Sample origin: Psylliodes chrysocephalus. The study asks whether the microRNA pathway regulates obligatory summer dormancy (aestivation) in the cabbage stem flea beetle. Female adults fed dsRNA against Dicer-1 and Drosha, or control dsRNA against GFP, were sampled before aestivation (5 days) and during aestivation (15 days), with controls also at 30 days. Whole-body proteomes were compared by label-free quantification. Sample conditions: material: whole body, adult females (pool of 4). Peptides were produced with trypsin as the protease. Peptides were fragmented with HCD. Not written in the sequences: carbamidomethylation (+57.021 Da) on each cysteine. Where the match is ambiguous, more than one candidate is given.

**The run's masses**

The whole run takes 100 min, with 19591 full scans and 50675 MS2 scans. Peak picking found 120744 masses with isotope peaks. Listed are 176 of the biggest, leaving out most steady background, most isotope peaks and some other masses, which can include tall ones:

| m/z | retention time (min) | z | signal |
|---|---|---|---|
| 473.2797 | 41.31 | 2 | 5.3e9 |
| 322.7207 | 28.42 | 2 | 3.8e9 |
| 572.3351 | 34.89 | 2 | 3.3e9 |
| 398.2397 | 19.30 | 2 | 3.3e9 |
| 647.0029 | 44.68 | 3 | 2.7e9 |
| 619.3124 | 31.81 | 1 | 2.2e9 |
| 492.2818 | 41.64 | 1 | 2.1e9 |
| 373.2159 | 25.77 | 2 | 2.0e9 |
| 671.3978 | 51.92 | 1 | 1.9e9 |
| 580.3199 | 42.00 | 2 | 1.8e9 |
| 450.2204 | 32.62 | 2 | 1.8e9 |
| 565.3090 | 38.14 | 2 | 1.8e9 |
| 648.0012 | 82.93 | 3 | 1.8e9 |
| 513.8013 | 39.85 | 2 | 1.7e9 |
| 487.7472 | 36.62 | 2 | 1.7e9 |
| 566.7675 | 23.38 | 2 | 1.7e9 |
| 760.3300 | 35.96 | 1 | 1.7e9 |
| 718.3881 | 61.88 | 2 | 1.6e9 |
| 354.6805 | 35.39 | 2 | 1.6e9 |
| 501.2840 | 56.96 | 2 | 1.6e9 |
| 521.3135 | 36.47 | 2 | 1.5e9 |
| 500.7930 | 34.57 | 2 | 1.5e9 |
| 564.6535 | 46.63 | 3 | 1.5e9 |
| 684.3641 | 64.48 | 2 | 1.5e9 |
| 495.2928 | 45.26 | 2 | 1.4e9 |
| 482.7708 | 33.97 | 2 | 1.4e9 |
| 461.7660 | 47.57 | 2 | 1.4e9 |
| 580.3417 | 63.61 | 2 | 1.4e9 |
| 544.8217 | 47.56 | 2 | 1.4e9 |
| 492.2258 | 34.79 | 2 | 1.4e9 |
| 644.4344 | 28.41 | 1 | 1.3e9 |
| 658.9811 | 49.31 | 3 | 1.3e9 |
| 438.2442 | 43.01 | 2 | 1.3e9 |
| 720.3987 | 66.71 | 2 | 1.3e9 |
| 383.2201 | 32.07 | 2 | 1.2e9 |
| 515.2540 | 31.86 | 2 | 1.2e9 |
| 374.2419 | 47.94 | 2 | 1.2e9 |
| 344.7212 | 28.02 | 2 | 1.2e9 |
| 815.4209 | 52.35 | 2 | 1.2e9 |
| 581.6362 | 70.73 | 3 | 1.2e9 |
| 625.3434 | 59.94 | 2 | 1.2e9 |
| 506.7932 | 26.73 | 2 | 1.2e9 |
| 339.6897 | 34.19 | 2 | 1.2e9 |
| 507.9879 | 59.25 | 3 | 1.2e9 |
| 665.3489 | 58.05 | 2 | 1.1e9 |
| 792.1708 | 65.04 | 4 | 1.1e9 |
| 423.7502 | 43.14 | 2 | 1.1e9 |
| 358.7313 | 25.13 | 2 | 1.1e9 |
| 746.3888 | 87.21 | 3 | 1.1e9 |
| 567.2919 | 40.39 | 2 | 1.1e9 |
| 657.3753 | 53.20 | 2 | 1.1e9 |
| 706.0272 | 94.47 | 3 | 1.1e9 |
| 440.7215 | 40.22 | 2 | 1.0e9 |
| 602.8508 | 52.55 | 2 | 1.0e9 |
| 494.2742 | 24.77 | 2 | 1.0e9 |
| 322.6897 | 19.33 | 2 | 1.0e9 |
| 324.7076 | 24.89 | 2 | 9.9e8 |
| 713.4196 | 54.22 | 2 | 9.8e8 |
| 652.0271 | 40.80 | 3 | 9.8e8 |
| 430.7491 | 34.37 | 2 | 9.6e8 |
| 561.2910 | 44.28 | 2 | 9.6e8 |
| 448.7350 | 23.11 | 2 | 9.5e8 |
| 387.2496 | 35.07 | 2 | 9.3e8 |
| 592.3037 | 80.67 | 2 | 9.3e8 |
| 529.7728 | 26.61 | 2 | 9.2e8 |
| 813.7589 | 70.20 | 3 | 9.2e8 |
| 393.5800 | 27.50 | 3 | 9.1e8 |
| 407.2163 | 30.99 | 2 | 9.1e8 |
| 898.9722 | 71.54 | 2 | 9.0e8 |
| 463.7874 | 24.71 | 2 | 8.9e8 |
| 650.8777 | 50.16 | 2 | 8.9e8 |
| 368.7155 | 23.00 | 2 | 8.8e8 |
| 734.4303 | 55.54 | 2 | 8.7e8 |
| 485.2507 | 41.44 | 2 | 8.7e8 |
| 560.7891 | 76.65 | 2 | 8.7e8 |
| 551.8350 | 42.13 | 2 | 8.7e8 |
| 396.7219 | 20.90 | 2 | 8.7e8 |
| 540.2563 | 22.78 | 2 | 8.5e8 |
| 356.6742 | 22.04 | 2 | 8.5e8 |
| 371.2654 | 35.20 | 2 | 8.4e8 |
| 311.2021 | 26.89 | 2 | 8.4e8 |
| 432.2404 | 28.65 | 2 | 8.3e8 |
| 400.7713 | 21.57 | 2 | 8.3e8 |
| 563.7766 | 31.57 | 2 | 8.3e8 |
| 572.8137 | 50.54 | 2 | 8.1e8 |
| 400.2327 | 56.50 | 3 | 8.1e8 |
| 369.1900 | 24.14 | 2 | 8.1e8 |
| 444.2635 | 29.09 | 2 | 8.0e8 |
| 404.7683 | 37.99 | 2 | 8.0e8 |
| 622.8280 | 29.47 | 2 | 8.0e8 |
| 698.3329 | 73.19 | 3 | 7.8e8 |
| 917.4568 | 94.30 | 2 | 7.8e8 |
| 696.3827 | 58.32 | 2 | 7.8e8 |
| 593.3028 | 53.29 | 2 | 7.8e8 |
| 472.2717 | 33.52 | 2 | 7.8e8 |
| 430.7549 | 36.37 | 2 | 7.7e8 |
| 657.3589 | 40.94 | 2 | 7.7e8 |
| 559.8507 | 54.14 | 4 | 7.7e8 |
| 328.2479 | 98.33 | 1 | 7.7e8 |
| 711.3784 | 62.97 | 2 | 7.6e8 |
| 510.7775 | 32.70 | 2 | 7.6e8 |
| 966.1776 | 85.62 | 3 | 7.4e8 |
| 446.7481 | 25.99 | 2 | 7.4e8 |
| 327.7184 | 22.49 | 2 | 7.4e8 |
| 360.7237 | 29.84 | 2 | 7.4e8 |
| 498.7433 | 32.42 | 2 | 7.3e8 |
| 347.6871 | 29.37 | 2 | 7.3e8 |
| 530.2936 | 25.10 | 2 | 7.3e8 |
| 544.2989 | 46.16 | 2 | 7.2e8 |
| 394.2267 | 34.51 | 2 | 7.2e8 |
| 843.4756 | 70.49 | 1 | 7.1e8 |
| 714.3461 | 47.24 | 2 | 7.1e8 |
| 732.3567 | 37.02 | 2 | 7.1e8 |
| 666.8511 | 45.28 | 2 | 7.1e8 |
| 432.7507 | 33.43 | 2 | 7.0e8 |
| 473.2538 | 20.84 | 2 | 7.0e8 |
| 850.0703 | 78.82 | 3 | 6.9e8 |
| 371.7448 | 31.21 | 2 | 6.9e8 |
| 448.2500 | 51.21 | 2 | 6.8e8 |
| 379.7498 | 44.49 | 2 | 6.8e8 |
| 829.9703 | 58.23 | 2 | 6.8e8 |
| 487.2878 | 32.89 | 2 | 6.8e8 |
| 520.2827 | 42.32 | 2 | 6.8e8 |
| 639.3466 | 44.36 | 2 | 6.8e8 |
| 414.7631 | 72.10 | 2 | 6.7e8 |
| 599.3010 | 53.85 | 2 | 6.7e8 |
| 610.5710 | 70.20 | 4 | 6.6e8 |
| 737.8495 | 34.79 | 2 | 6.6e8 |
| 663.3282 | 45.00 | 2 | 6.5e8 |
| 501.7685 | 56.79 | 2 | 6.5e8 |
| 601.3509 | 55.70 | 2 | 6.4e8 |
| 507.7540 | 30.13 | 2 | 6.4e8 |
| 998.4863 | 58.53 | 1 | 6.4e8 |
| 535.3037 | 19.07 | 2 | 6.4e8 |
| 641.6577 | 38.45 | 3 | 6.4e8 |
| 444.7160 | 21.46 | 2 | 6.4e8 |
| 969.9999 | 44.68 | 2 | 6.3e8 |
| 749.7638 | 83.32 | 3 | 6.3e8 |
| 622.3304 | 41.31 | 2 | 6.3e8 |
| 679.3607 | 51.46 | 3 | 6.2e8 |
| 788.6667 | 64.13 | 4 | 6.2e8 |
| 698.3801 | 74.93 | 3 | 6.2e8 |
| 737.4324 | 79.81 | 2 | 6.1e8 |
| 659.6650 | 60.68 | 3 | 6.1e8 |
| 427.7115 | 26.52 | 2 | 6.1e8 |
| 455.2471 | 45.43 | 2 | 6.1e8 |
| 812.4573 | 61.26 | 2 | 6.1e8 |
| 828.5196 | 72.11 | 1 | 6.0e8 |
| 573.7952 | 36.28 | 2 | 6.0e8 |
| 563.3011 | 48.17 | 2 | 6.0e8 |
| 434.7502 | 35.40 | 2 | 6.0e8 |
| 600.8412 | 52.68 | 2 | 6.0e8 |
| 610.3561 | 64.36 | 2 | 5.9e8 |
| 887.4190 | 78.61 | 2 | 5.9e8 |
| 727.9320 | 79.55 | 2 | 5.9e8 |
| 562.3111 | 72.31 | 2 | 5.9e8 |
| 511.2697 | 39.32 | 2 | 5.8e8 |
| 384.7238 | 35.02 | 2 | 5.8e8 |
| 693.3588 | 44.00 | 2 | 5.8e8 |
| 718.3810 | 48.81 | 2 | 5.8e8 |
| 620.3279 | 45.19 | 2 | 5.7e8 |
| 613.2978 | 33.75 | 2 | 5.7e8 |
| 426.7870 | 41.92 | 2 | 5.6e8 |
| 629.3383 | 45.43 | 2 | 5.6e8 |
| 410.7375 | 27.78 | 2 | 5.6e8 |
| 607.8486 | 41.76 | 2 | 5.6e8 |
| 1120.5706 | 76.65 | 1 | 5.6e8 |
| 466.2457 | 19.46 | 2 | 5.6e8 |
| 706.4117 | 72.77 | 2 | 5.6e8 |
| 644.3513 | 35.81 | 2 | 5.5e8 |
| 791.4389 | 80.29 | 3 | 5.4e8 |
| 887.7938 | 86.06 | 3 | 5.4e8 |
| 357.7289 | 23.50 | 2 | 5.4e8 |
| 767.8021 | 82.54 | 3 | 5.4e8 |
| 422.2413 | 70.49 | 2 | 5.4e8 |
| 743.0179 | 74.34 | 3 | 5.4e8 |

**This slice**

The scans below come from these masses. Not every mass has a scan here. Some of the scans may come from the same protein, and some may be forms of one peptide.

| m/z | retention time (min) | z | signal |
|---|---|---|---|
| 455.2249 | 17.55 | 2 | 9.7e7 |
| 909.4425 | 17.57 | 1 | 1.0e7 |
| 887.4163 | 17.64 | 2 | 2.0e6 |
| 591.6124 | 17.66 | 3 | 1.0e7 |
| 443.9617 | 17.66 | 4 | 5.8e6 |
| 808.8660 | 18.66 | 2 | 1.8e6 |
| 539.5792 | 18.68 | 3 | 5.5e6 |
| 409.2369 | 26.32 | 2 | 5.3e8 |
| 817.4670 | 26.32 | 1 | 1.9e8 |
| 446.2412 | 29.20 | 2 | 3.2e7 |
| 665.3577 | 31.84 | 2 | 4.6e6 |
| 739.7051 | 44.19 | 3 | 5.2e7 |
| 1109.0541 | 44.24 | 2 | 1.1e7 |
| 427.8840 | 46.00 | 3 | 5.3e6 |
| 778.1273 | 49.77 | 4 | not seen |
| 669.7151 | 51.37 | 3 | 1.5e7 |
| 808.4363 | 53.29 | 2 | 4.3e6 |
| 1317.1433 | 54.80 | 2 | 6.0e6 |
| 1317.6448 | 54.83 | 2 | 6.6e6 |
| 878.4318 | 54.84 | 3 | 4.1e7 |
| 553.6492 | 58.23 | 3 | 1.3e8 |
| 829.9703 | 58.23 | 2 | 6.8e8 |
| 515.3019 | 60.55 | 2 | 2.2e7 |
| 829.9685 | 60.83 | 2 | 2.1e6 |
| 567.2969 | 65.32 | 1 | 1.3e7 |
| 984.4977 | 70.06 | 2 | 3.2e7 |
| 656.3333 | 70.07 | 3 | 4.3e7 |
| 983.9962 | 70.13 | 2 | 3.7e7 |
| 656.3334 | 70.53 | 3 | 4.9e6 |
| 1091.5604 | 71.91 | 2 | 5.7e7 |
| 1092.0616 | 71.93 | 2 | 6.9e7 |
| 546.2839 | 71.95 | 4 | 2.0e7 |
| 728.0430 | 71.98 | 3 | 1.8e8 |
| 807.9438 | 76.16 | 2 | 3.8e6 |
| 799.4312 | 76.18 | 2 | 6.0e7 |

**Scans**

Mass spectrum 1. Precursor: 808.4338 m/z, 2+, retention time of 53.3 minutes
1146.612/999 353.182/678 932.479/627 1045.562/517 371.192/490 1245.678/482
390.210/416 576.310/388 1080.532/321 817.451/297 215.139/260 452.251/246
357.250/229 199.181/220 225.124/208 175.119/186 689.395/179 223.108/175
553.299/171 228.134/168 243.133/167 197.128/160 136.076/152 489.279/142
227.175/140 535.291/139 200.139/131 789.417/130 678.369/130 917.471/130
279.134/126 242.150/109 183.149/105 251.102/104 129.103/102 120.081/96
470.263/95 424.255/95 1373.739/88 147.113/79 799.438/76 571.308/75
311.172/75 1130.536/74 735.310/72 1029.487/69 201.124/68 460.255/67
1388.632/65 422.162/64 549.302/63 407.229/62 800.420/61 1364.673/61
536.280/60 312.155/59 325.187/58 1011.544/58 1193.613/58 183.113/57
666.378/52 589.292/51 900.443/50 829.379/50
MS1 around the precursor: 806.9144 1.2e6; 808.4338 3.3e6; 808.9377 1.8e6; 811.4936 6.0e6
Proposed peptide: Q[+0.9840]LQVTLDQLSVSQR (almost certain, 99%)
Source protein: Paramyosin (PSYICH_LOCUS13448, A0A9P0GES1)
Assigned peaks: 175.119 [y(1)] | 183.113 [int. VT-H2O] | 200.139 [int. QV-CO] | 201.124 [int. VT] | 215.139 [a(2)] | 225.124 [b(2)-H2O] | 228.134 [int. QV] | 242.150 [int. LQ] | 243.133 [b(2)] | 353.182 [b(3)-H2O] | 371.192 [b(3)] | 390.210 [y(3)] | 452.251 [b(4)-H2O] | 470.263 [b(4)] | 489.279 [y(4)] | 553.299 [b(5)-H2O] | 571.308 [b(5)] | 576.310 [y(5)] | 666.378 [b(6)-H2O] | 678.369 [y(12)-H2O²⁺] | 689.395 [y(6)] | 799.438 [p-H2O²⁺] | 800.420 [y(7)-NH3] | 817.451 [y(7)] | 932.479 [y(8)] | 1045.562 [y(9)] | 1146.612 [y(10)] | 1245.678 [y(11)] | 1373.739 [y(12)]

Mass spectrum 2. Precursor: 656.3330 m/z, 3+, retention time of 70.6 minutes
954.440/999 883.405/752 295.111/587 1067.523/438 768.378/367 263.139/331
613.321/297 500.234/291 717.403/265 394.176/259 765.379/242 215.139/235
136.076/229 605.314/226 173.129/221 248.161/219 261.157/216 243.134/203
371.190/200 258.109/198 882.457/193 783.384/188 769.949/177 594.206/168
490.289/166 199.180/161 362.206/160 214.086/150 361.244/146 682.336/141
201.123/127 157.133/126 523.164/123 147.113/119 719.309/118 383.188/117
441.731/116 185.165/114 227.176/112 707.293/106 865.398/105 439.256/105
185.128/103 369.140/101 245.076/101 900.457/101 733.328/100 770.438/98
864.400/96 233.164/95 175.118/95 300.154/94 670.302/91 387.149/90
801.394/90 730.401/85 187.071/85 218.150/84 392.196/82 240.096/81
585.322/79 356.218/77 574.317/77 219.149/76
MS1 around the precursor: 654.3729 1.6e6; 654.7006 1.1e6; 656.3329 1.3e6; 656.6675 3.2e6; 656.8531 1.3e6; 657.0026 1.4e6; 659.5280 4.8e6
Proposed peptide: IEQELSTVIADYDEITK (almost certain, 99%)
Source protein: Paramyosin (PSYICH_LOCUS13448, A0A9P0GES1)
Assigned peaks: 136.076 [Imm-Y] | 147.113 [y(1)] | 157.133 [int. IA-CO] | 173.129 [int. LS-CO] | 185.128 [int. IA] | 187.071 [int. AD] | 201.123 [int. LS] | 215.139 [a(2)] | 240.096 [int. EQ-H2O] | 243.134 [b(2)] | 245.076 [int. DE] | 248.161 [y(2)] | 258.109 [int. EQ] | 300.154 [int. IAD] | 361.244 [y(3)] | 369.140 [int. EQE-H2O] | 371.190 [b(3)] | 387.149 [int. EQE] | 490.289 [y(4)] | 500.234 [b(4)] | 523.164 [int. DYDE] | 585.322 [a(5)] | 605.314 [y(5)] | 613.321 [b(5)] | 682.336 [b(6)-H2O] | 768.378 [y(6)] | 783.384 [b(7)-H2O] | 801.394 [b(7)] | 865.398 [y(7)-H2O] | 882.457 [b(8)-H2O] | 883.405 [y(7)] | 900.457 [b(8)] | 954.440 [y(8)] | 1067.523 [y(9)]

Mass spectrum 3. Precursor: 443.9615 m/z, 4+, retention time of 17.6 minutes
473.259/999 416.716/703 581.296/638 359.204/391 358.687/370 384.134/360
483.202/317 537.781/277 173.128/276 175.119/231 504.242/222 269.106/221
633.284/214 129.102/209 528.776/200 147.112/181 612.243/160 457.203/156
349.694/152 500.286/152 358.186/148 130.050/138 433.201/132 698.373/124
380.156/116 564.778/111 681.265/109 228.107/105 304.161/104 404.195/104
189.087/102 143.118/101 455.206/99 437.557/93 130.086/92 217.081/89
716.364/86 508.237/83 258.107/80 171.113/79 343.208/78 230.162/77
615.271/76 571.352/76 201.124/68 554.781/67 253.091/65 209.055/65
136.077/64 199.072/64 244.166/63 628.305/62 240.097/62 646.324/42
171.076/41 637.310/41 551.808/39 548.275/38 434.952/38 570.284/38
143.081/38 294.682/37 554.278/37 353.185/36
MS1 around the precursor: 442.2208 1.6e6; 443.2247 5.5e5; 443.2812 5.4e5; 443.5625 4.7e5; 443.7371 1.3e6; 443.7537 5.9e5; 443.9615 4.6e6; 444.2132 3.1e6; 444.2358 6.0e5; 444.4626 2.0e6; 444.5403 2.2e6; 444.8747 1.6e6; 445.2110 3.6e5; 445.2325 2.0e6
Proposed peptide: MHDVESELDEEKRR (almost certain, 99%)
Source protein: Paramyosin (PSYICH_LOCUS13448, A0A9P0GES1)
Assigned peaks: 175.119 [y(1)] | 189.087 [int. ES-CO] | 199.072 [int. ES-H2O] | 217.081 [int. ES] | 230.162 [y(3)²⁺] | 253.091 [int. HD] | 269.106 [b(2)] | 294.682 [y(4)²⁺] | 359.204 [y(5)²⁺] | 384.134 [b(3)] | 416.716 [y(6)²⁺] | 455.206 [a(4)] | 473.259 [y(7)²⁺] | 483.202 [b(4)] | 528.776 [y(8)-H2O²⁺] | 537.781 [y(8)²⁺] | 581.296 [y(9)²⁺] | 612.243 [b(5)] | 637.310 [y(10)-NH3²⁺] | 681.265 [b(6)-H2O]
Likely also present: AQQELEEAEER [z=3] - 304.161 [y(2)] | 433.201 [y(3)] | 457.203 [b(4)] | 504.242 [y(4)] | 570.284 [b(5)] | 633.284 [y(5)]

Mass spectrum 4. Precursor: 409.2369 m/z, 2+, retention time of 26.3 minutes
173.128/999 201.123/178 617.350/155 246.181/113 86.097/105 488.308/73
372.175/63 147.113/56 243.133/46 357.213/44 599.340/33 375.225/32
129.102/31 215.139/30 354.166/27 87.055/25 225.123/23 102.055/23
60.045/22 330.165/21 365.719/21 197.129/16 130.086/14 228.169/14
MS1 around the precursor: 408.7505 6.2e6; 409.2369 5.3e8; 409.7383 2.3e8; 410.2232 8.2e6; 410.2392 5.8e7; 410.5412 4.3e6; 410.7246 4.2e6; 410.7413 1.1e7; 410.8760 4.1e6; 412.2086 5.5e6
Proposed peptide: SLEIEVK (almost certain, 99%)
Source protein: Paramyosin (PSYICH_LOCUS13448, A0A9P0GES1)
Assigned peaks: 60.045 [a(1)] | 86.097 [Imm-L/I] | 102.055 [Imm-E] | 129.102 [y(1)-H2O] | 130.086 [y(1)-NH3] | 147.113 [y(1)] | 173.128 [a(2)] | 201.123 [b(2)] | 215.139 [int. LE-CO] | 225.123 [int. LE-H2O] | 228.169 [y(2)-H2O] | 243.133 [int. LE] | 246.181 [y(2)] | 330.165 [b(3)] | 354.166 [int. EIE-H2O] | 357.213 [y(3)-H2O] | 365.719 [y(6)²⁺] | 372.175 [int. EIE] | 375.225 [y(3)] | 488.308 [y(4)] | 599.340 [y(5)-H2O] | 617.350 [y(5)]

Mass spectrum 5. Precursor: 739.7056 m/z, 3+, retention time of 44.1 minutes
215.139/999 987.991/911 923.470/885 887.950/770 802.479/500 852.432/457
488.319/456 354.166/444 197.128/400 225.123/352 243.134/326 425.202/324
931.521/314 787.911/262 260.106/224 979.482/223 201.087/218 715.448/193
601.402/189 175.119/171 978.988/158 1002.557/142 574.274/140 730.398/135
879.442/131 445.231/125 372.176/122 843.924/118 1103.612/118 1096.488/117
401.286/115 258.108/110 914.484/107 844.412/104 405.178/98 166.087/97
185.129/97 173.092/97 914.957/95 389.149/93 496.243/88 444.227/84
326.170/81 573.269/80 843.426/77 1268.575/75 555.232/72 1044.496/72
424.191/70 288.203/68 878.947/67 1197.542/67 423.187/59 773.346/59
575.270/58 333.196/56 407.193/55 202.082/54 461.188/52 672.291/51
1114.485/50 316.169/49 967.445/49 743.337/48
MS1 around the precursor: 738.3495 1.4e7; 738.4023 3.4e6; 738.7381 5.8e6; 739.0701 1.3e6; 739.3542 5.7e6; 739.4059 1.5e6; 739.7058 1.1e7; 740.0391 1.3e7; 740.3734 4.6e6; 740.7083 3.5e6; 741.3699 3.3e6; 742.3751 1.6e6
Proposed peptide: ELEAAEDRAETAESNLSLIR (almost certain, 99%)
Source protein: Paramyosin (PSYICH_LOCUS13448, A0A9P0GES1)
Assigned peaks: 173.092 [int. TA] | 175.119 [y(1)] | 201.087 [int. EA] | 202.082 [int. SN] | 215.139 [a(2)] | 225.123 [b(2)-H2O] | 243.134 [b(2)] | 288.203 [y(2)] | 354.166 [b(3)-H2O] | 372.176 [b(3)] | 401.286 [y(3)] | 425.202 [b(4)-H2O] | 488.319 [y(4)] | 496.243 [b(5)-H2O] | 601.402 [y(5)] | 715.448 [y(6)] | 730.398 [y(13)²⁺] | 787.911 [y(14)²⁺] | 802.479 [y(7)] | 843.426 [y(15)-H2O²⁺] | 843.924 [y(15)-NH3²⁺] | 852.432 [y(15)²⁺] | 878.947 [y(16)-H2O²⁺] | 879.442 [y(16)-NH3²⁺] | 887.950 [y(16)²⁺] | 914.957 [y(17)-NH3²⁺] | 923.470 [y(17)²⁺] | 931.521 [y(8)] | 967.445 [b(9)-H2O] | 978.988 [y(18)-H2O²⁺] | 979.482 [y(18)-NH3²⁺] | 987.991 [y(18)²⁺] | 1002.557 [y(9)] | 1096.488 [b(10)-H2O] | 1103.612 [y(10)] | 1197.542 [b(11)-H2O] | 1268.575 [b(12)-H2O]

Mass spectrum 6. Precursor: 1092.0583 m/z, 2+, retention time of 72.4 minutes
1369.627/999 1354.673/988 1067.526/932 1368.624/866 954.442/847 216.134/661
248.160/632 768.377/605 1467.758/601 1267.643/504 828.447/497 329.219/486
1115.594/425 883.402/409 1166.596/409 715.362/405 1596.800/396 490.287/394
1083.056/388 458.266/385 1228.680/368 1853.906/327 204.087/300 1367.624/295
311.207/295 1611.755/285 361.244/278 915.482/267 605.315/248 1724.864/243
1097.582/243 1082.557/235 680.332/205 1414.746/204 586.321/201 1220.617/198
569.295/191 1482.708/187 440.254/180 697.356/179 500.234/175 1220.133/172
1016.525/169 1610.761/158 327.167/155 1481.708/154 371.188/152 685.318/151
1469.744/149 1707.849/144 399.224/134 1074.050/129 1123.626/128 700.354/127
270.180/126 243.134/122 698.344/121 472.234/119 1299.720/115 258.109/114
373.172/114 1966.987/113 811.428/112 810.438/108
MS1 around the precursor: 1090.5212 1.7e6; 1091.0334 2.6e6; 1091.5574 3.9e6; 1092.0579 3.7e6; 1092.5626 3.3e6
Proposed peptide: SKIEQELSTVIADYDEITK as its M+1 isotope (almost certain, 99%)
Source protein: Paramyosin (PSYICH_LOCUS13448, A0A9P0GES1)
Assigned peaks: 216.134 [b(2)] | 243.134 [int. IE] | 248.160 [y(2)] | 258.109 [int. EQ] | 311.207 [b(3)-H2O] | 329.219 [b(3)] | 361.244 [y(3)] | 399.224 [int. VIAD] | 440.254 [b(4)-H2O] | 458.266 [b(4)] | 490.287 [y(4)] | 500.234 [int. IEQE] | 569.295 [b(5)-NH3] | 586.321 [b(5)] | 605.315 [y(5)] | 697.356 [b(6)-H2O] | 715.362 [b(6)] | 768.377 [y(6)] | 810.438 [b(7)-H2O] | 811.428 [b(7)-NH3] | 828.447 [b(7)] | 883.402 [y(7)] | 915.482 [b(8)] | 954.442 [y(8)] | 1016.525 [b(9)] | 1067.526 [y(9)] | 1082.557 [p-H2O²⁺] | 1083.056 [p-NH3²⁺] | 1097.582 [b(10)-H2O] | 1115.594 [b(10)] | 1166.596 [y(10)] | 1228.680 [b(11)] | 1267.643 [y(11)] | 1299.720 [b(12)] | 1354.673 [y(12)] | 1414.746 [b(13)] | 1467.758 [y(13)] | 1596.800 [y(14)] | 1724.864 [y(15)] | 1853.906 [y(16)] | 1966.987 [y(17)]

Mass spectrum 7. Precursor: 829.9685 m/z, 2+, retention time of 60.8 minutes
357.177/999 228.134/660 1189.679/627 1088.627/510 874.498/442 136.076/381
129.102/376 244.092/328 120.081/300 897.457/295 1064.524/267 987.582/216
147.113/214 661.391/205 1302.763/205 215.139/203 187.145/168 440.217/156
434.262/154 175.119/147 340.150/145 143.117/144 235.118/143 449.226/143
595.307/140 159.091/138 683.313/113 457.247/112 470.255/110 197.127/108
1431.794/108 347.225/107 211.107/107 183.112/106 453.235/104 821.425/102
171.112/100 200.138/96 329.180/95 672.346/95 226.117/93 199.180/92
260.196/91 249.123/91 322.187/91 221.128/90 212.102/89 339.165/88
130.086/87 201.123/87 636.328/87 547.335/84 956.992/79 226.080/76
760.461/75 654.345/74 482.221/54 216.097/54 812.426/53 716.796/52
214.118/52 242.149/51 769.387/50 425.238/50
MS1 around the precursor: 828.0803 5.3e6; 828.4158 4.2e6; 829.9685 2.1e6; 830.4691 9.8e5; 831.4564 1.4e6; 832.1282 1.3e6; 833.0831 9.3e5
Proposed peptide: INELTTINVNLSSIK (almost certain, 99%)
Source protein: Paramyosin (PSYICH_LOCUS13448, A0A9P0GES1)
Assigned peaks: 129.102 [y(1)-H2O] | 130.086 [y(1)-NH3] | 147.113 [y(1)] | 183.112 [int. LS-H2O] | 187.145 [int. LT-CO] | 197.127 [int. LT-H2O] | 200.138 [a(2)] | 201.123 [int. LS] | 211.107 [b(2)-NH3] | 214.118 [int. NV] | 215.139 [int. LT] | 216.097 [int. NE-CO] | 226.080 [int. NE-H2O] | 228.134 [b(2)] | 244.092 [int. NE] | 260.196 [y(2)] | 329.180 [a(3)] | 339.165 [b(3)-H2O] | 340.150 [b(3)-NH3] | 347.225 [y(3)] | 357.177 [b(3)] | 434.262 [y(4)] | 453.235 [b(4)-NH3] | 470.255 [b(4)] | 547.335 [y(5)] | 654.345 [b(6)-H2O] | 661.391 [y(6)] | 672.346 [b(6)] | 760.461 [y(7)] | 874.498 [y(8)] | 987.582 [y(9)] | 1088.627 [y(10)] | 1189.679 [y(11)] | 1302.763 [y(12)] | 1431.794 [y(13)]

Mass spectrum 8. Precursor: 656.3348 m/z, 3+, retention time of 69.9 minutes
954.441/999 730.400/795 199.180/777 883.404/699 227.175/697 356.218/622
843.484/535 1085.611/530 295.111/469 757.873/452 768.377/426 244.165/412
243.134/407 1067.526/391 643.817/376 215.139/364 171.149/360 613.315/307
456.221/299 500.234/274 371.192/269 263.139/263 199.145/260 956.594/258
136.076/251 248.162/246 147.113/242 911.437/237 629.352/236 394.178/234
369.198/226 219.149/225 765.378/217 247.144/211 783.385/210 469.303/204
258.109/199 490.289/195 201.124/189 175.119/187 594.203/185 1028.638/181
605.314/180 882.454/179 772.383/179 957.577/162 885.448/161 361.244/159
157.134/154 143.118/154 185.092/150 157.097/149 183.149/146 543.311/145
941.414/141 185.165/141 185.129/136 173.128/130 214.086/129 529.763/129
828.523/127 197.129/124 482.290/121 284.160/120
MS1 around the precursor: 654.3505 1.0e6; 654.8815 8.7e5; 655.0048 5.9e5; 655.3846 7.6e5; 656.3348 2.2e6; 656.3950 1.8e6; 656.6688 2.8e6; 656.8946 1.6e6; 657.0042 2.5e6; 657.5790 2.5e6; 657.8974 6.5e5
Same precursor as scan 2. Recurring here: scan 2's y(2), y(3), y(4), y(5), y(6), y(7), y(8) and y(9).
Proposed peptide: IEQELSTVIADYDEITK (almost certain, 99%)
Source protein: Paramyosin (PSYICH_LOCUS13448, A0A9P0GES1)
Assigned peaks: 136.076 [Imm-Y] | 147.113 [y(1)] | 215.139 [a(2)] | 243.134 [b(2)] | 248.162 [y(2)] | 361.244 [y(3)] | 371.192 [b(3)] | 490.289 [y(4)] | 500.234 [b(4)] | 605.314 [y(5)] | 613.315 [b(5)] | 768.377 [y(6)] | 783.385 [b(7)-H2O] | 882.454 [b(8)-H2O] | 883.404 [y(7)] | 954.441 [y(8)] | 1067.526 [y(9)]

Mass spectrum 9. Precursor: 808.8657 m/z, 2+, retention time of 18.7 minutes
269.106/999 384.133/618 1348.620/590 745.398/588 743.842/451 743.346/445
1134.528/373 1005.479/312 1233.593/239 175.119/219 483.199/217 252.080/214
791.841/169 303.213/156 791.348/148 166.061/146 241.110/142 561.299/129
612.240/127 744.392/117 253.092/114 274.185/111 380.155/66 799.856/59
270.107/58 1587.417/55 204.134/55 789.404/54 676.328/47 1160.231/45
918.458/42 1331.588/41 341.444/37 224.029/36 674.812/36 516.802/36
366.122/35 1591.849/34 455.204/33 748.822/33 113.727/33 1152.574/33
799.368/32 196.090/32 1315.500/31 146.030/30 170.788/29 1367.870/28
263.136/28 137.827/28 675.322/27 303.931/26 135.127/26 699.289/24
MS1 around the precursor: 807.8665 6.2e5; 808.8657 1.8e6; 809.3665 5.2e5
Relative to scan 3, this peptide measures about 156.10 Da lighter. The peaks in common include that scan's b(2), b(3), b(4), b(5) and y(1).
Proposed peptide: MHDVESELDEEKR (almost certain, 99%)
Source protein: Paramyosin (PSYICH_LOCUS13448, A0A9P0GES1)
Assigned peaks: 175.119 [y(1)] | 241.110 [a(2)] | 253.092 [int. HD] | 269.106 [b(2)] | 303.213 [y(2)] | 366.122 [b(3)-H2O] | 384.133 [b(3)] | 455.204 [a(4)] | 483.199 [b(4)] | 561.299 [y(4)] | 612.240 [b(5)] | 674.812 [y(11)²⁺] | 676.328 [y(5)] | 699.289 [b(6)] | 743.346 [y(12)²⁺] | 743.842 [y(12)²⁺ 13C] | 789.404 [y(6)] | 799.856 [p-H2O²⁺] | 918.458 [y(7)] | 1005.479 [y(8)] | 1134.528 [y(9)] | 1233.593 [y(10)] | 1331.588 [y(11)-NH3] | 1348.620 [y(11)]

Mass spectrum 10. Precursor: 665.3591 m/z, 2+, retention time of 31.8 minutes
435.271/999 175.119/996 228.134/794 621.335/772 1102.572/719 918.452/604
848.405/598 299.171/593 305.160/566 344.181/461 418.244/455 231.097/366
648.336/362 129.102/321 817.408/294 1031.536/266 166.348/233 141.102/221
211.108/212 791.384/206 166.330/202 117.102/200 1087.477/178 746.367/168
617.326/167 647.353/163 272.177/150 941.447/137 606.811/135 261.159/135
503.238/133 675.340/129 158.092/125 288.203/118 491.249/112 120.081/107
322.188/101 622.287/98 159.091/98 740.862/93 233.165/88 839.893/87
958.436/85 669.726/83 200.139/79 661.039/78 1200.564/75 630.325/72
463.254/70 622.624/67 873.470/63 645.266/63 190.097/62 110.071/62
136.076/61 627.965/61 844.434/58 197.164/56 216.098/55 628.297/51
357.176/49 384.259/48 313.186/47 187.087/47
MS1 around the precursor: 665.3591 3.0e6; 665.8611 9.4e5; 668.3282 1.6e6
Proposed peptide: VQALTAEAEEIR (highly likely, 90%)
Source protein: Paramyosin (PSYICH_LOCUS13448, A0A9P0GES1)
Assigned peaks: 158.092 [y(1)-NH3] | 175.119 [y(1)] | 200.139 [a(2)] | 211.108 [b(2)-NH3] | 228.134 [b(2)] | 288.203 [y(2)] | 299.171 [b(3)] | 313.186 [int. QAL] | 606.811 [y(11)-H2O²⁺] | 617.326 [y(5)] | 746.367 [y(6)] | 817.408 [y(7)] | 918.452 [y(8)] | 1031.536 [y(9)] | 1102.572 [y(10)]

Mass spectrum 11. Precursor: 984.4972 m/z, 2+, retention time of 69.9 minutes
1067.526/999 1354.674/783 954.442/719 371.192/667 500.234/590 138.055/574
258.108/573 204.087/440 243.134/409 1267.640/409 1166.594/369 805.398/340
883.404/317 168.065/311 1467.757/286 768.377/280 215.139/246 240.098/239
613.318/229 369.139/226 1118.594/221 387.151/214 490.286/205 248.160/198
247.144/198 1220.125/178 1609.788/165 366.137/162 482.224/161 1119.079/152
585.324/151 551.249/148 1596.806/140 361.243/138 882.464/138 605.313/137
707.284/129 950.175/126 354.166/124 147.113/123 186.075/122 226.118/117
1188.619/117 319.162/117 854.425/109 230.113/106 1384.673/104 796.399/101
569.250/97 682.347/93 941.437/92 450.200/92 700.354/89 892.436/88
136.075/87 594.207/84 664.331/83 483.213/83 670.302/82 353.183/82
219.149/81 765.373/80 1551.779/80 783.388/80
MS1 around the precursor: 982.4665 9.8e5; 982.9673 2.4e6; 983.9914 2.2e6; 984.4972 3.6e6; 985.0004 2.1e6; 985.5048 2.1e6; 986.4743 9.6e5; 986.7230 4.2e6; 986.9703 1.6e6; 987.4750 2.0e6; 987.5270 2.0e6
Proposed peptide: IEQELSTVIADYDEITK as its M+1 isotope (almost certain, 99%)
Source protein: Paramyosin (PSYICH_LOCUS13448, A0A9P0GES1)
Assigned peaks: 136.075 [Imm-Y] | 147.113 [y(1)] | 215.139 [a(2)] | 230.113 [int. EQ-CO] | 240.098 [int. EQ-H2O] | 243.134 [b(2)] | 248.160 [y(2)] | 258.108 [int. EQ] | 353.183 [b(3)-H2O] | 354.166 [b(3)-NH3] | 361.243 [y(3)] | 369.139 [int. EQE-H2O] | 371.192 [b(3)] | 387.151 [int. EQE] | 482.224 [b(4)-H2O] | 483.213 [b(4)-NH3] | 490.286 [y(4)] | 500.234 [b(4)] | 585.324 [a(5)] | 605.313 [y(5)] | 613.318 [b(5)] | 682.347 [b(6)-H2O] | 700.354 [b(6)] | 768.377 [y(6)] | 783.388 [b(7)-H2O] | 854.425 [y(15)-NH3²⁺] | 882.464 [b(8)-H2O] | 883.404 [y(7)] | 954.442 [y(8)] | 1067.526 [y(9)] | 1166.594 [y(10)] | 1267.640 [y(11)] | 1354.674 [y(12)] | 1467.757 [y(13)] | 1596.806 [y(14)]

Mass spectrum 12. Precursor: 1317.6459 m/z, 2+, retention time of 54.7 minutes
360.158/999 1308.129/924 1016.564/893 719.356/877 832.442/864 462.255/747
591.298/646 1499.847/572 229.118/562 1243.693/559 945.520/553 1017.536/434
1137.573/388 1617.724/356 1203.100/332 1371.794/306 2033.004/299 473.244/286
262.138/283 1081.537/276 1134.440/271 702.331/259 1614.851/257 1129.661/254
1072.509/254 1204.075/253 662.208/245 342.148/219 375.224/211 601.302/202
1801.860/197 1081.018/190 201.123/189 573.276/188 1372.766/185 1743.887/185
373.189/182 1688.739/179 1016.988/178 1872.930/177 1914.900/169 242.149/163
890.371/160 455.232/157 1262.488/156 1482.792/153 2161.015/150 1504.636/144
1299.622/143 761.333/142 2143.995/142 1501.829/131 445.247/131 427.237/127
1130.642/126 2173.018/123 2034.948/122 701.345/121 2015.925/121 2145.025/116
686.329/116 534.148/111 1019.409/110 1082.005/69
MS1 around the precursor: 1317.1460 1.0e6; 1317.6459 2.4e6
Proposed peptide: EVMIQCEEDQKNIALLQESLDK as its M+1 isotope (almost certain, 99%)
Source protein: Paramyosin (PSYICH_LOCUS13448, A0A9P0GES1)
Assigned peaks: 201.123 [a(2)] | 229.118 [b(2)] | 242.149 [int. IQ] | 262.138 [y(2)] | 342.148 [b(3)-H2O] | 360.158 [b(3)] | 373.189 [int. MIQ] | 375.224 [y(3)] | 445.247 [a(4)] | 455.232 [b(4)-H2O] | 462.255 [y(4)] | 473.244 [b(4)] | 534.148 [int. CEED] | 573.276 [y(5)-H2O] | 591.298 [y(5)] | 601.302 [b(5)] | 701.345 [y(6)-H2O] | 702.331 [y(6)-NH3] | 719.356 [y(6)] | 761.333 [b(6)] | 832.442 [y(7)] | 890.371 [b(7)] | 945.520 [y(8)] | 1016.564 [y(9)] | 1016.988 [y(17)²⁺] | 1019.409 [b(8)] | 1072.509 [y(18)-NH3²⁺] | 1081.018 [y(18)²⁺] | 1129.661 [y(10)] | 1134.440 [b(9)] | 1137.573 [y(19)²⁺] | 1203.100 [y(20)²⁺] | 1243.693 [y(11)] | 1262.488 [b(10)] | 1308.129 [p-H2O²⁺] | 1371.794 [y(12)] | 1482.792 [y(13)-NH3] | 1499.847 [y(13)] | 1504.636 [b(12)] | 1614.851 [y(14)] | 1617.724 [b(13)] | 1688.739 [b(14)] | 1743.887 [y(15)] | 1801.860 [b(15)] | 1872.930 [y(16)] | 1914.900 [b(16)] | 2015.925 [y(17)-NH3] | 2033.004 [y(17)] | 2143.995 [y(18)-NH3] | 2161.015 [y(18)]

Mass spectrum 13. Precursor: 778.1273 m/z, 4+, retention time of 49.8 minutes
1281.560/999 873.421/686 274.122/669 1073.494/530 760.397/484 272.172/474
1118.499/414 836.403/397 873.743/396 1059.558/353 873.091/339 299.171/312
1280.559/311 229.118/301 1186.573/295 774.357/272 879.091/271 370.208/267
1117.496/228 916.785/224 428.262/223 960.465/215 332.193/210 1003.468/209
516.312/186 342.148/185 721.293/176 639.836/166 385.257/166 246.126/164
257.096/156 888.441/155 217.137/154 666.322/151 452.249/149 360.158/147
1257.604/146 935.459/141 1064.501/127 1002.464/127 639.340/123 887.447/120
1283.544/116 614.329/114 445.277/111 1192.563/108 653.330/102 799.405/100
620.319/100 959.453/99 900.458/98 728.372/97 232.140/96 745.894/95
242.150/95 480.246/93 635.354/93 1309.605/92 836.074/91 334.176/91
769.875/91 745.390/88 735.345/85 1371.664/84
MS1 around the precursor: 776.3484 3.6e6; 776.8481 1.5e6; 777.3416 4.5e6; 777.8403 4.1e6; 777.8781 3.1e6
Proposed peptide: EVMIQCEEDQKNIALLQESLDKANCK as its M+3 isotope (more likely than not, 70%) or EVMIQCEEDQKN[+0.9840]IALLQESLDKANCK as its M+2 isotope (less likely, 15%) or none of these (less likely, 15%)
Either deamidation, or the instrument picked a heavier isotope.
Source protein: Paramyosin (PSYICH_LOCUS13448, A0A9P0GES1), if the peptide is right
Assigned peaks for the leading candidate: 229.118 [b(2)] | 342.148 [b(3)-H2O] | 360.158 [b(3)] | 620.319 [y(5)] | 653.330 [y(11)²⁺] | 735.345 [y(6)] | 745.390 [y(13)²⁺] | 745.894 [y(13)²⁺ 13C] | 836.074 [y(21)³⁺] | 836.403 [y(21)³⁺ 13C] | 935.459 [y(8)] | 1064.501 [y(9)] | 1186.573 [b(20)²⁺] | 1192.563 [y(10)]

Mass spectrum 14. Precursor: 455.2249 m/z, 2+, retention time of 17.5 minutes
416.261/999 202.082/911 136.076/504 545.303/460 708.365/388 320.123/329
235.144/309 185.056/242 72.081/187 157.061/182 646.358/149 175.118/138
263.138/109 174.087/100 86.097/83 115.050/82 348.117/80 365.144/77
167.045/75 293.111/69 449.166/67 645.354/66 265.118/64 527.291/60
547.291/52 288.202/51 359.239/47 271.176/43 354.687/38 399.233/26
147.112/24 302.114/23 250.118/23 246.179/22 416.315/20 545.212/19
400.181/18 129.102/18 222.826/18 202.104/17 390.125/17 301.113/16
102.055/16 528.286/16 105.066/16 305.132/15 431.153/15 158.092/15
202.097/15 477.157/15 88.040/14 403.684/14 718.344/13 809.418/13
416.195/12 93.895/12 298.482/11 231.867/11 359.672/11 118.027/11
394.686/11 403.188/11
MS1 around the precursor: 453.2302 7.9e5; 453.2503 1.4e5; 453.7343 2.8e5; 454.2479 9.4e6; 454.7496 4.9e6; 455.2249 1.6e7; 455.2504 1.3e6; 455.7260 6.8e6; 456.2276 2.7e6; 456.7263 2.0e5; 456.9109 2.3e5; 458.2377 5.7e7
Proposed peptide: SNYEGALR (almost certain, 99%)
Source protein: Paramyosin (PSYICH_LOCUS13448, A0A9P0GES1)
Assigned peaks: 86.097 [Imm-L/I] | 102.055 [Imm-E] | 136.076 [Imm-Y] | 158.092 [y(1)-NH3] | 174.087 [a(2)] | 175.118 [y(1)] | 185.056 [b(2)-NH3] | 202.082 [b(2)] | 265.118 [int. YE-CO] | 271.176 [y(2)-NH3] | 288.202 [y(2)] | 293.111 [int. YE] | 348.117 [b(3)-NH3] | 354.687 [y(6)²⁺] | 359.239 [y(3)] | 365.144 [b(3)] | 399.233 [y(4)-NH3] | 416.261 [y(4)] | 477.157 [b(4)-NH3] | 527.291 [y(5)-H2O] | 545.303 [y(5)] | 708.365 [y(6)]

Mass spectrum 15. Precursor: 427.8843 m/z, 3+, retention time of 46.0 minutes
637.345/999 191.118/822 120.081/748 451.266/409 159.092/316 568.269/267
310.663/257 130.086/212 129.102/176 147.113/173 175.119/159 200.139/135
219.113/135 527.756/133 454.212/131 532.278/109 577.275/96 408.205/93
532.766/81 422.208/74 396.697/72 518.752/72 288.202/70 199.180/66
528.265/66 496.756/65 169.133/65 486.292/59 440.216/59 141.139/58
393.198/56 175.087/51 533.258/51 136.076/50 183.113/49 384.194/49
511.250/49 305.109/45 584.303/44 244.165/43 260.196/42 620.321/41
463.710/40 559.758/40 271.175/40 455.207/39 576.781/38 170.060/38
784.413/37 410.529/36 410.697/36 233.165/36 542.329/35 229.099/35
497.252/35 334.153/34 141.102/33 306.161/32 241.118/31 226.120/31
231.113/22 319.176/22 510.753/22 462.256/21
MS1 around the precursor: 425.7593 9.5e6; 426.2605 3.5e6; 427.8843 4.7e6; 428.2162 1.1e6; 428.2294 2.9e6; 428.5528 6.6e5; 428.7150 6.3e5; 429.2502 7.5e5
Proposed peptide: none found

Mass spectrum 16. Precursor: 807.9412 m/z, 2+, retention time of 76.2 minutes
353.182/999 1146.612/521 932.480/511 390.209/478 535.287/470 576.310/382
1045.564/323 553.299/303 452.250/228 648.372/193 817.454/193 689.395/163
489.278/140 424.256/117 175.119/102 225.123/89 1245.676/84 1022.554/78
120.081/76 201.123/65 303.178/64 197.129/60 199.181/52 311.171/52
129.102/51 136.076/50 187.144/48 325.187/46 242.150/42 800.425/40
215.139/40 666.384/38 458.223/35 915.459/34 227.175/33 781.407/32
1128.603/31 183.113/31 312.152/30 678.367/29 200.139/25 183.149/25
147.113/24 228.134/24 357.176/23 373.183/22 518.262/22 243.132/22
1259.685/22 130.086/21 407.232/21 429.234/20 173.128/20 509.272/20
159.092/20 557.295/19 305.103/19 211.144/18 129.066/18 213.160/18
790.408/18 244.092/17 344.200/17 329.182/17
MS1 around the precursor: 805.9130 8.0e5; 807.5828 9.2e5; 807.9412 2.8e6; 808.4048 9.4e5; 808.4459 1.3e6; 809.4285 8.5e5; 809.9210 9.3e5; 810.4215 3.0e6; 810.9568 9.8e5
Relative to scan 1, the neutral mass is about 0.99 Da lighter. The peaks in common include that scan's y(4), y(5), y(6), y(7), y(8), y(9), y(10) and y(11). Shifted by that mass: scan 1's b(2) to 242.150.
Proposed peptide: QLQVTLDQLSVSQR (almost certain, 99%)
Source protein: Paramyosin (PSYICH_LOCUS13448, A0A9P0GES1)
Assigned peaks: 173.128 [int. VT-CO] | 175.119 [y(1)] | 183.113 [int. VT-H2O] | 187.144 [int. TL-CO] | 197.129 [int. TL-H2O] | 200.139 [int. QV-CO] | 201.123 [int. VT] | 215.139 [int. TL] | 225.123 [b(2)-NH3] | 228.134 [int. QV] | 242.150 [b(2)] | 244.092 [int. DQ] | 303.178 [y(2)] | 311.171 [int. QVT-H2O] | 329.182 [int. QVT] | 353.182 [b(3)-NH3] | 357.176 [int. LDQ] | 373.183 [y(3)-NH3] | 390.209 [y(3)] | 429.234 [int. VTLD] | 452.250 [b(4)-NH3] | 458.223 [int. TLDQ] | 489.278 [y(4)] | 553.299 [b(5)-NH3] | 576.310 [y(5)] | 666.384 [b(6)-NH3] | 678.367 [y(12)-H2O²⁺] | 689.395 [y(6)] | 781.407 [b(7)-NH3] | 800.425 [y(7)-NH3] | 817.454 [y(7)] | 915.459 [y(8)-NH3] | 932.480 [y(8)] | 1022.554 [b(9)-NH3] | 1045.564 [y(9)] | 1128.603 [y(10)-H2O] | 1146.612 [y(10)] | 1245.676 [y(11)]

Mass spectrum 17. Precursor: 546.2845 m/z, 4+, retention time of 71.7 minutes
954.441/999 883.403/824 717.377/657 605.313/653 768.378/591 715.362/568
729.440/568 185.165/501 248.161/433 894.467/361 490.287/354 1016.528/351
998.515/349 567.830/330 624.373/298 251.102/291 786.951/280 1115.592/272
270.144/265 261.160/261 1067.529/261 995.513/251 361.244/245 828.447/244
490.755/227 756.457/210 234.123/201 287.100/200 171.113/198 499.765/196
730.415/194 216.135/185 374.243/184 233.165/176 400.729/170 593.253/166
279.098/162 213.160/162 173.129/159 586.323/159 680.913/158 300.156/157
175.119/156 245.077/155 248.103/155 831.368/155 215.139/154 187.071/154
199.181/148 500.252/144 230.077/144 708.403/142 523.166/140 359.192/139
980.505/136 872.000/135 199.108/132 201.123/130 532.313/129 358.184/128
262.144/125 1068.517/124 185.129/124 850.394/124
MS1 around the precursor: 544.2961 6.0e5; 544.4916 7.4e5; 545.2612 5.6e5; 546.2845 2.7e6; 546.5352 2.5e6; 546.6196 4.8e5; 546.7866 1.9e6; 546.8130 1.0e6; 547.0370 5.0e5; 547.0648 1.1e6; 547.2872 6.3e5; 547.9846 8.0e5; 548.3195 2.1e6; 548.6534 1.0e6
Against scan 8, this peptide measures about 215.13 Da heavier. Recurring here: that scan's y(2), y(3), y(4), y(5), y(6), y(7), y(8) and y(9). Shifted by that mass: scan 8's b(3) to 586.323 (b(5) here), b(4) to 715.362 (b(6) here), b(5) to 828.447 (b(7) here).
Proposed peptide: SKIEQELSTVIADYDEITK (almost certain, 99%)
Source protein: Paramyosin (PSYICH_LOCUS13448, A0A9P0GES1)
Assigned peaks: 173.129 [int. LS-CO] | 185.129 [int. IA] | 185.165 [int. VI-CO] | 187.071 [int. AD] | 199.108 [b(2)-NH3] | 201.123 [int. LS] | 213.160 [int. VI] | 215.139 [int. IT] | 216.135 [b(2)] | 245.077 [int. DE] | 248.161 [y(2)] | 251.102 [int. DY-CO] | 279.098 [int. DY] | 300.156 [int. IAD] | 358.184 [b(6)²⁺] | 361.244 [y(3)] | 490.287 [y(4)] | 499.765 [b(9)-H2O²⁺] | 500.252 [b(9)-NH3²⁺] | 523.166 [int. DYDE] | 586.323 [b(5)] | 605.313 [y(5)] | 715.362 [b(6)] | 768.378 [y(6)] | 828.447 [b(7)] | 883.403 [y(7)] | 954.441 [y(8)] | 998.515 [b(9)-H2O] | 1016.528 [b(9)] | 1067.529 [y(9)] | 1115.592 [b(10)]

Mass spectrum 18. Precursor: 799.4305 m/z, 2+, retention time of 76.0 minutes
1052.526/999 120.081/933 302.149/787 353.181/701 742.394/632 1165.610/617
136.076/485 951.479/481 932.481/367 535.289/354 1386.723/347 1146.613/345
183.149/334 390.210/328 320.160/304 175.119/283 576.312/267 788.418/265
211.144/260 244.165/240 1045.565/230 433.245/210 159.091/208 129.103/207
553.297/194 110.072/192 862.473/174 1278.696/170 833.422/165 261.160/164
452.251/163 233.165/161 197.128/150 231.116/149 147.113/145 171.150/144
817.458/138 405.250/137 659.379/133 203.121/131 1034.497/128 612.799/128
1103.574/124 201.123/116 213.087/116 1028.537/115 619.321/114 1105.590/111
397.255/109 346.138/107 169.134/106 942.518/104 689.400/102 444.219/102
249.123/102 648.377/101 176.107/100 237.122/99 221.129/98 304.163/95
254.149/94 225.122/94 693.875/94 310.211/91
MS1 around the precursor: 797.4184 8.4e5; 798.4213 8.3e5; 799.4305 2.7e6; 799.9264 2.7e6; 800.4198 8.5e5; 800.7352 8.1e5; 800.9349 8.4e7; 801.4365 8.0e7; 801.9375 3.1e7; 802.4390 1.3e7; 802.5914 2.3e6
Proposed peptide: ATFLLTYEELLER (more likely than not, 80%) or none of these (less likely, 20%)
Assigned peaks: 120.081 [Imm-F] | 136.076 [Imm-Y] | 175.119 [y(1)] | 302.149 [b(3)-H2O] | 304.163 [y(2)] | 320.160 [b(3)] | 405.250 [a(4)] | 433.245 [b(4)] | 659.379 [y(5)] | 788.418 [y(6)] | 951.479 [y(7)] | 1052.526 [y(8)] | 1165.610 [y(9)] | 1278.696 [y(10)]

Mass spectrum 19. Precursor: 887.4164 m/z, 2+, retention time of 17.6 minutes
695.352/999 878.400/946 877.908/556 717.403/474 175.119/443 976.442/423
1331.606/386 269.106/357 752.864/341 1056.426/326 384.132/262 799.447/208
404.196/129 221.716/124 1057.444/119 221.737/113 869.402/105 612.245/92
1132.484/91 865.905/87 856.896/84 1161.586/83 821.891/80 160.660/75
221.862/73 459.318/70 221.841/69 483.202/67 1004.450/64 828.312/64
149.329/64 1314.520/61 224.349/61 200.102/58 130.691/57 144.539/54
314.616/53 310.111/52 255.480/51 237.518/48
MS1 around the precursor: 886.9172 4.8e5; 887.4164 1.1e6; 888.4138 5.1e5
Proposed peptide: MHDVESELDEEKRR as its M+1 isotope (almost certain, 99%)
Source protein: Paramyosin (PSYICH_LOCUS13448, A0A9P0GES1)
Assigned peaks: 175.119 [y(1)] | 269.106 [b(2)] | 384.132 [b(3)] | 459.318 [y(3)] | 483.202 [b(4)] | 612.245 [b(5)] | 695.352 [y(11)²⁺] | 717.403 [y(5)] | 752.864 [y(12)²⁺] | 828.312 [b(7)] | 877.908 [p-H2O²⁺] | 878.400 [p-NH3²⁺] | 1056.426 [b(9)] | 1161.586 [y(9)] | 1314.520 [b(11)]

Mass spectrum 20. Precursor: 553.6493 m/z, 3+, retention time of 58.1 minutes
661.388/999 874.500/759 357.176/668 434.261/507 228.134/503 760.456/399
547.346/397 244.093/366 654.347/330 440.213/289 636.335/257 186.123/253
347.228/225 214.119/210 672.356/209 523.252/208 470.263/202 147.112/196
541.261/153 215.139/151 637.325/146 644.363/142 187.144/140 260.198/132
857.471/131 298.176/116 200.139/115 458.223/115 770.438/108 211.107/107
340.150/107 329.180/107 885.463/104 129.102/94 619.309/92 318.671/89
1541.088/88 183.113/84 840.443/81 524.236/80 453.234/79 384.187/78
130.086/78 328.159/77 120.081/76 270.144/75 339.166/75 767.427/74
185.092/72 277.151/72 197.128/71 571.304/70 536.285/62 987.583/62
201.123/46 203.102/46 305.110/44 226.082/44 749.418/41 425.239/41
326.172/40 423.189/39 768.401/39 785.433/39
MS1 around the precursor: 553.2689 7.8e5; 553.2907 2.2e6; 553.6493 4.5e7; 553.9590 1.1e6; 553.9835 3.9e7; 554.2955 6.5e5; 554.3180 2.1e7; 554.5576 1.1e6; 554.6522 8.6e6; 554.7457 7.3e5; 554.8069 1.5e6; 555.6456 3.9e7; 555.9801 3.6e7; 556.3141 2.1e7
The same neutral mass as scan 7, in a different charge state, but 3 min earlier. Shared peaks include that scan's y(2), y(3), y(4), y(5), y(6), y(7), y(8) and y(9).
Proposed peptide: INELTTINVNLSSIK (almost certain, 99%)
Source protein: Paramyosin (PSYICH_LOCUS13448, A0A9P0GES1)
Assigned peaks: 129.102 [y(1)-H2O] | 130.086 [y(1)-NH3] | 147.112 [y(1)] | 183.113 [int. LS-H2O] | 185.092 [int. TT-H2O] | 186.123 [int. NV-CO] | 187.144 [int. LT-CO] | 197.128 [int. LT-H2O] | 200.139 [a(2)] | 201.123 [int. LS] | 203.102 [int. TT] | 211.107 [b(2)-NH3] | 214.119 [int. NV] | 215.139 [int. LT] | 226.082 [int. NE-H2O] | 228.134 [b(2)] | 244.093 [int. NE] | 260.198 [y(2)] | 328.159 [int. NVN] | 329.180 [a(3)] | 339.166 [b(3)-H2O] | 340.150 [b(3)-NH3] | 347.228 [y(3)] | 357.176 [b(3)] | 434.261 [y(4)] | 453.234 [b(4)-NH3] | 458.223 [int. NELT] | 470.263 [b(4)] | 547.346 [y(5)] | 571.304 [b(5)] | 644.363 [y(6)-NH3] | 654.347 [b(6)-H2O] | 661.388 [y(6)] | 672.356 [b(6)] | 760.456 [y(7)] | 767.427 [b(7)-H2O] | 785.433 [b(7)] | 857.471 [y(8)-NH3] | 874.500 [y(8)] | 987.583 [y(9)]

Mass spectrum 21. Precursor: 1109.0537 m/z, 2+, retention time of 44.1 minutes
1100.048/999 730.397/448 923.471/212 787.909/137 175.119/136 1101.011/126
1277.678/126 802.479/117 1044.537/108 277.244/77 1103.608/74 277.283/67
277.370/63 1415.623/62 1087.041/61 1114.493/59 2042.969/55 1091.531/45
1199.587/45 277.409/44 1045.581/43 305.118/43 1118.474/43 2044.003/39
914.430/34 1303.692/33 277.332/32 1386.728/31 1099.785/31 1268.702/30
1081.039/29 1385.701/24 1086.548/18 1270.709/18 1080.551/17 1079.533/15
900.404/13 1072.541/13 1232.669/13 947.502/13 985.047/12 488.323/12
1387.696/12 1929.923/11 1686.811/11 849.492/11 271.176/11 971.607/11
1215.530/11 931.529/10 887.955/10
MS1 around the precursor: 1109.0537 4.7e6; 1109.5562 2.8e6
The same neutral mass as scan 5, in a different charge state and at about the same time. Shared peaks include that scan's y(4), y(7), y(8), y(10), y(13)²⁺, y(14)²⁺, y(16)²⁺ and y(17)²⁺.
Proposed peptide: ELEAAEDRAETAESNLSLIR (almost certain, 99%)
Source protein: Paramyosin (PSYICH_LOCUS13448, A0A9P0GES1)
Assigned peaks: 175.119 [y(1)] | 271.176 [y(2)-NH3] | 488.323 [y(4)] | 730.397 [y(13)²⁺] | 787.909 [y(14)²⁺] | 802.479 [y(7)] | 887.955 [y(16)²⁺] | 900.404 [b(17)-NH3²⁺] | 914.430 [b(8)] | 923.471 [y(17)²⁺] | 931.529 [y(8)] | 1044.537 [y(19)²⁺] | 1100.048 [p-H2O²⁺] | 1103.608 [y(10)] | 1114.493 [b(10)] | 1215.530 [b(11)] | 1232.669 [y(11)] | 1303.692 [y(12)] | 1415.623 [b(13)] | 1686.811 [y(15)-NH3] | 1929.923 [b(18)] | 2042.969 [b(19)]

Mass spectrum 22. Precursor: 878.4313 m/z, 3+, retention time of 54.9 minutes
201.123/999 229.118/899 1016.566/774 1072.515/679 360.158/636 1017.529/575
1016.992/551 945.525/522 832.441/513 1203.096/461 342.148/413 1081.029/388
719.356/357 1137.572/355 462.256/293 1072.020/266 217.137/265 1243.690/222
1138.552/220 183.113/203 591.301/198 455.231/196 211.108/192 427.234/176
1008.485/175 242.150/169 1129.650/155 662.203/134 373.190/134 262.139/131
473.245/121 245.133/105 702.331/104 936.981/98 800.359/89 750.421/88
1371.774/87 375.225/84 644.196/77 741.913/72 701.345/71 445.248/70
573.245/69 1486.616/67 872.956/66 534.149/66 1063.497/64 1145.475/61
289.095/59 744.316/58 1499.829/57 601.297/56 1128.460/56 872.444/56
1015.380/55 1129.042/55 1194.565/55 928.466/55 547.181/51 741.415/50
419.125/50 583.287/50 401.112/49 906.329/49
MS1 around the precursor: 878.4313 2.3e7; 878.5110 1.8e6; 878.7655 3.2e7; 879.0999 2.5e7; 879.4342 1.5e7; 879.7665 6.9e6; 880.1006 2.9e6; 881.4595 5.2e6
Proposed peptide: EVMIQCEEDQKNIALLQESLDK (almost certain, 99%)
Source protein: Paramyosin (PSYICH_LOCUS13448, A0A9P0GES1)
Assigned peaks: 201.123 [a(2)] | 211.108 [b(2)-H2O] | 217.137 [int. MI-CO] | 229.118 [b(2)] | 242.150 [int. IQ] | 245.133 [int. MI] | 262.139 [y(2)] | 289.095 [int. QC] | 342.148 [b(3)-H2O] | 360.158 [b(3)] | 373.190 [int. MIQ] | 375.225 [y(3)] | 401.112 [int. CEE-H2O] | 419.125 [int. CEE] | 445.248 [a(4)] | 455.231 [b(4)-H2O] | 462.256 [y(4)] | 473.245 [b(4)] | 534.149 [int. CEED] | 547.181 [int. QCEE] | 583.287 [b(5)-H2O] | 591.301 [y(5)] | 601.297 [b(5)] | 701.345 [y(6)-H2O] | 702.331 [y(6)-NH3] | 719.356 [y(6)] | 741.415 [y(13)-H2O²⁺] | 741.913 [y(13)-NH3²⁺] | 744.316 [b(6)-NH3] | 750.421 [y(13)²⁺] | 800.359 [b(13)-H2O²⁺] | 832.441 [y(7)] | 872.444 [y(15)²⁺] | 928.466 [y(16)-NH3²⁺] | 936.981 [y(16)²⁺] | 945.525 [y(8)] | 1008.485 [y(17)-NH3²⁺] | 1016.566 [y(9)] | 1016.992 [y(17)²⁺] | 1072.020 [y(18)-H2O²⁺] | 1072.515 [y(18)-NH3²⁺] | 1081.029 [y(18)²⁺] | 1129.042 [y(19)-NH3²⁺] | 1129.650 [y(10)] | 1137.572 [y(19)²⁺] | 1194.565 [y(20)-NH3²⁺] | 1203.096 [y(20)²⁺] | 1243.690 [y(11)] | 1371.774 [y(12)] | 1486.616 [b(12)-H2O] | 1499.829 [y(13)]

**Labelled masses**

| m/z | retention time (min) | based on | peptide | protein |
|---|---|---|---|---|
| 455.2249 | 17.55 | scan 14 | SNYEGALR | Paramyosin (A0A9P0GES1) |
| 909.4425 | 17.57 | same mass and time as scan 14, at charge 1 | SNYEGALR | Paramyosin (A0A9P0GES1) |
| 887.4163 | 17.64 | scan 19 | MHDVESELDEEKRR as its M+1 isotope | Paramyosin (A0A9P0GES1) |
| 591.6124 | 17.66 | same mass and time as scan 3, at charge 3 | MHDVESELDEEKRR | Paramyosin (A0A9P0GES1) |
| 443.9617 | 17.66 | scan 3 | MHDVESELDEEKRR | Paramyosin (A0A9P0GES1) |
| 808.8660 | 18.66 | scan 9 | MHDVESELDEEKR | Paramyosin (A0A9P0GES1) |
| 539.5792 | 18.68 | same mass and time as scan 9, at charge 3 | MHDVESELDEEKR | Paramyosin (A0A9P0GES1) |
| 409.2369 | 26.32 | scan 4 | SLEIEVK | Paramyosin (A0A9P0GES1) |
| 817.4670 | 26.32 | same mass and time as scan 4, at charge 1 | SLEIEVK | Paramyosin (A0A9P0GES1) |
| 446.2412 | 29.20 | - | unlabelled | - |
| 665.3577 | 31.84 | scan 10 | VQALTAEAEEIR | Paramyosin (A0A9P0GES1) |
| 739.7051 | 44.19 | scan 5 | ELEAAEDRAETAESNLSLIR | Paramyosin (A0A9P0GES1) |
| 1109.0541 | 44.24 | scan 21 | ELEAAEDRAETAESNLSLIR | Paramyosin (A0A9P0GES1) |
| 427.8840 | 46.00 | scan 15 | unlabelled | - |
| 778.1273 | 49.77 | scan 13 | EVMIQCEEDQKNIALLQESLDKANCK as its M+3 isotope (uncertain) | Paramyosin (A0A9P0GES1), if the peptide is right |
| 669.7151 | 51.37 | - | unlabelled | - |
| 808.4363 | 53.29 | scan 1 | Q[+0.9840]LQVTLDQLSVSQR | Paramyosin (A0A9P0GES1) |
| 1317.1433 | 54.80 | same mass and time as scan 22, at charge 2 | EVMIQCEEDQKNIALLQESLDK | Paramyosin (A0A9P0GES1) |
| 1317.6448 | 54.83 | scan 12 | EVMIQCEEDQKNIALLQESLDK as its M+1 isotope | Paramyosin (A0A9P0GES1) |
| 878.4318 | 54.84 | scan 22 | EVMIQCEEDQKNIALLQESLDK | Paramyosin (A0A9P0GES1) |
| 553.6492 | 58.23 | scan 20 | INELTTINVNLSSIK | Paramyosin (A0A9P0GES1) |
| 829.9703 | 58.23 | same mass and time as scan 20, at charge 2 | INELTTINVNLSSIK | Paramyosin (A0A9P0GES1) |
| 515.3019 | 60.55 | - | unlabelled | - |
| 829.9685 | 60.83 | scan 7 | INELTTINVNLSSIK | Paramyosin (A0A9P0GES1) |
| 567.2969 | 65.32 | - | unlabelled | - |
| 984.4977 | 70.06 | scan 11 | IEQELSTVIADYDEITK as its M+1 isotope | Paramyosin (A0A9P0GES1) |
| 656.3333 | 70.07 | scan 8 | IEQELSTVIADYDEITK | Paramyosin (A0A9P0GES1) |
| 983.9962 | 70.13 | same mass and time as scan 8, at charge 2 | IEQELSTVIADYDEITK | Paramyosin (A0A9P0GES1) |
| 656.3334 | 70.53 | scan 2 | IEQELSTVIADYDEITK | Paramyosin (A0A9P0GES1) |
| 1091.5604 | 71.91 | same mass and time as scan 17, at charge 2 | SKIEQELSTVIADYDEITK | Paramyosin (A0A9P0GES1) |
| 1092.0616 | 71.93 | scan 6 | SKIEQELSTVIADYDEITK as its M+1 isotope | Paramyosin (A0A9P0GES1) |
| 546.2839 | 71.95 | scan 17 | SKIEQELSTVIADYDEITK | Paramyosin (A0A9P0GES1) |
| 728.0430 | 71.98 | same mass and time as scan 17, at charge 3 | SKIEQELSTVIADYDEITK | Paramyosin (A0A9P0GES1) |
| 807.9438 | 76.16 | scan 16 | QLQVTLDQLSVSQR | Paramyosin (A0A9P0GES1) |
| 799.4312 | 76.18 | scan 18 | ATFLLTYEELLER (uncertain) | - |

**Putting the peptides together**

- Scans 1, 2, 3, 4, 5, 6, 7, 8, 9, 10, 11, 12, 14, 16, 17, 19, 20, 21 and 22: 11 peptides of Paramyosin (PSYICH_LOCUS13448, A0A9P0GES1). These scans cover residues 592-605, 607-626, 642-675, 714-720, 748-761, 778-799 and 831-850 of its 878 residues. Scan 13 may belong here too.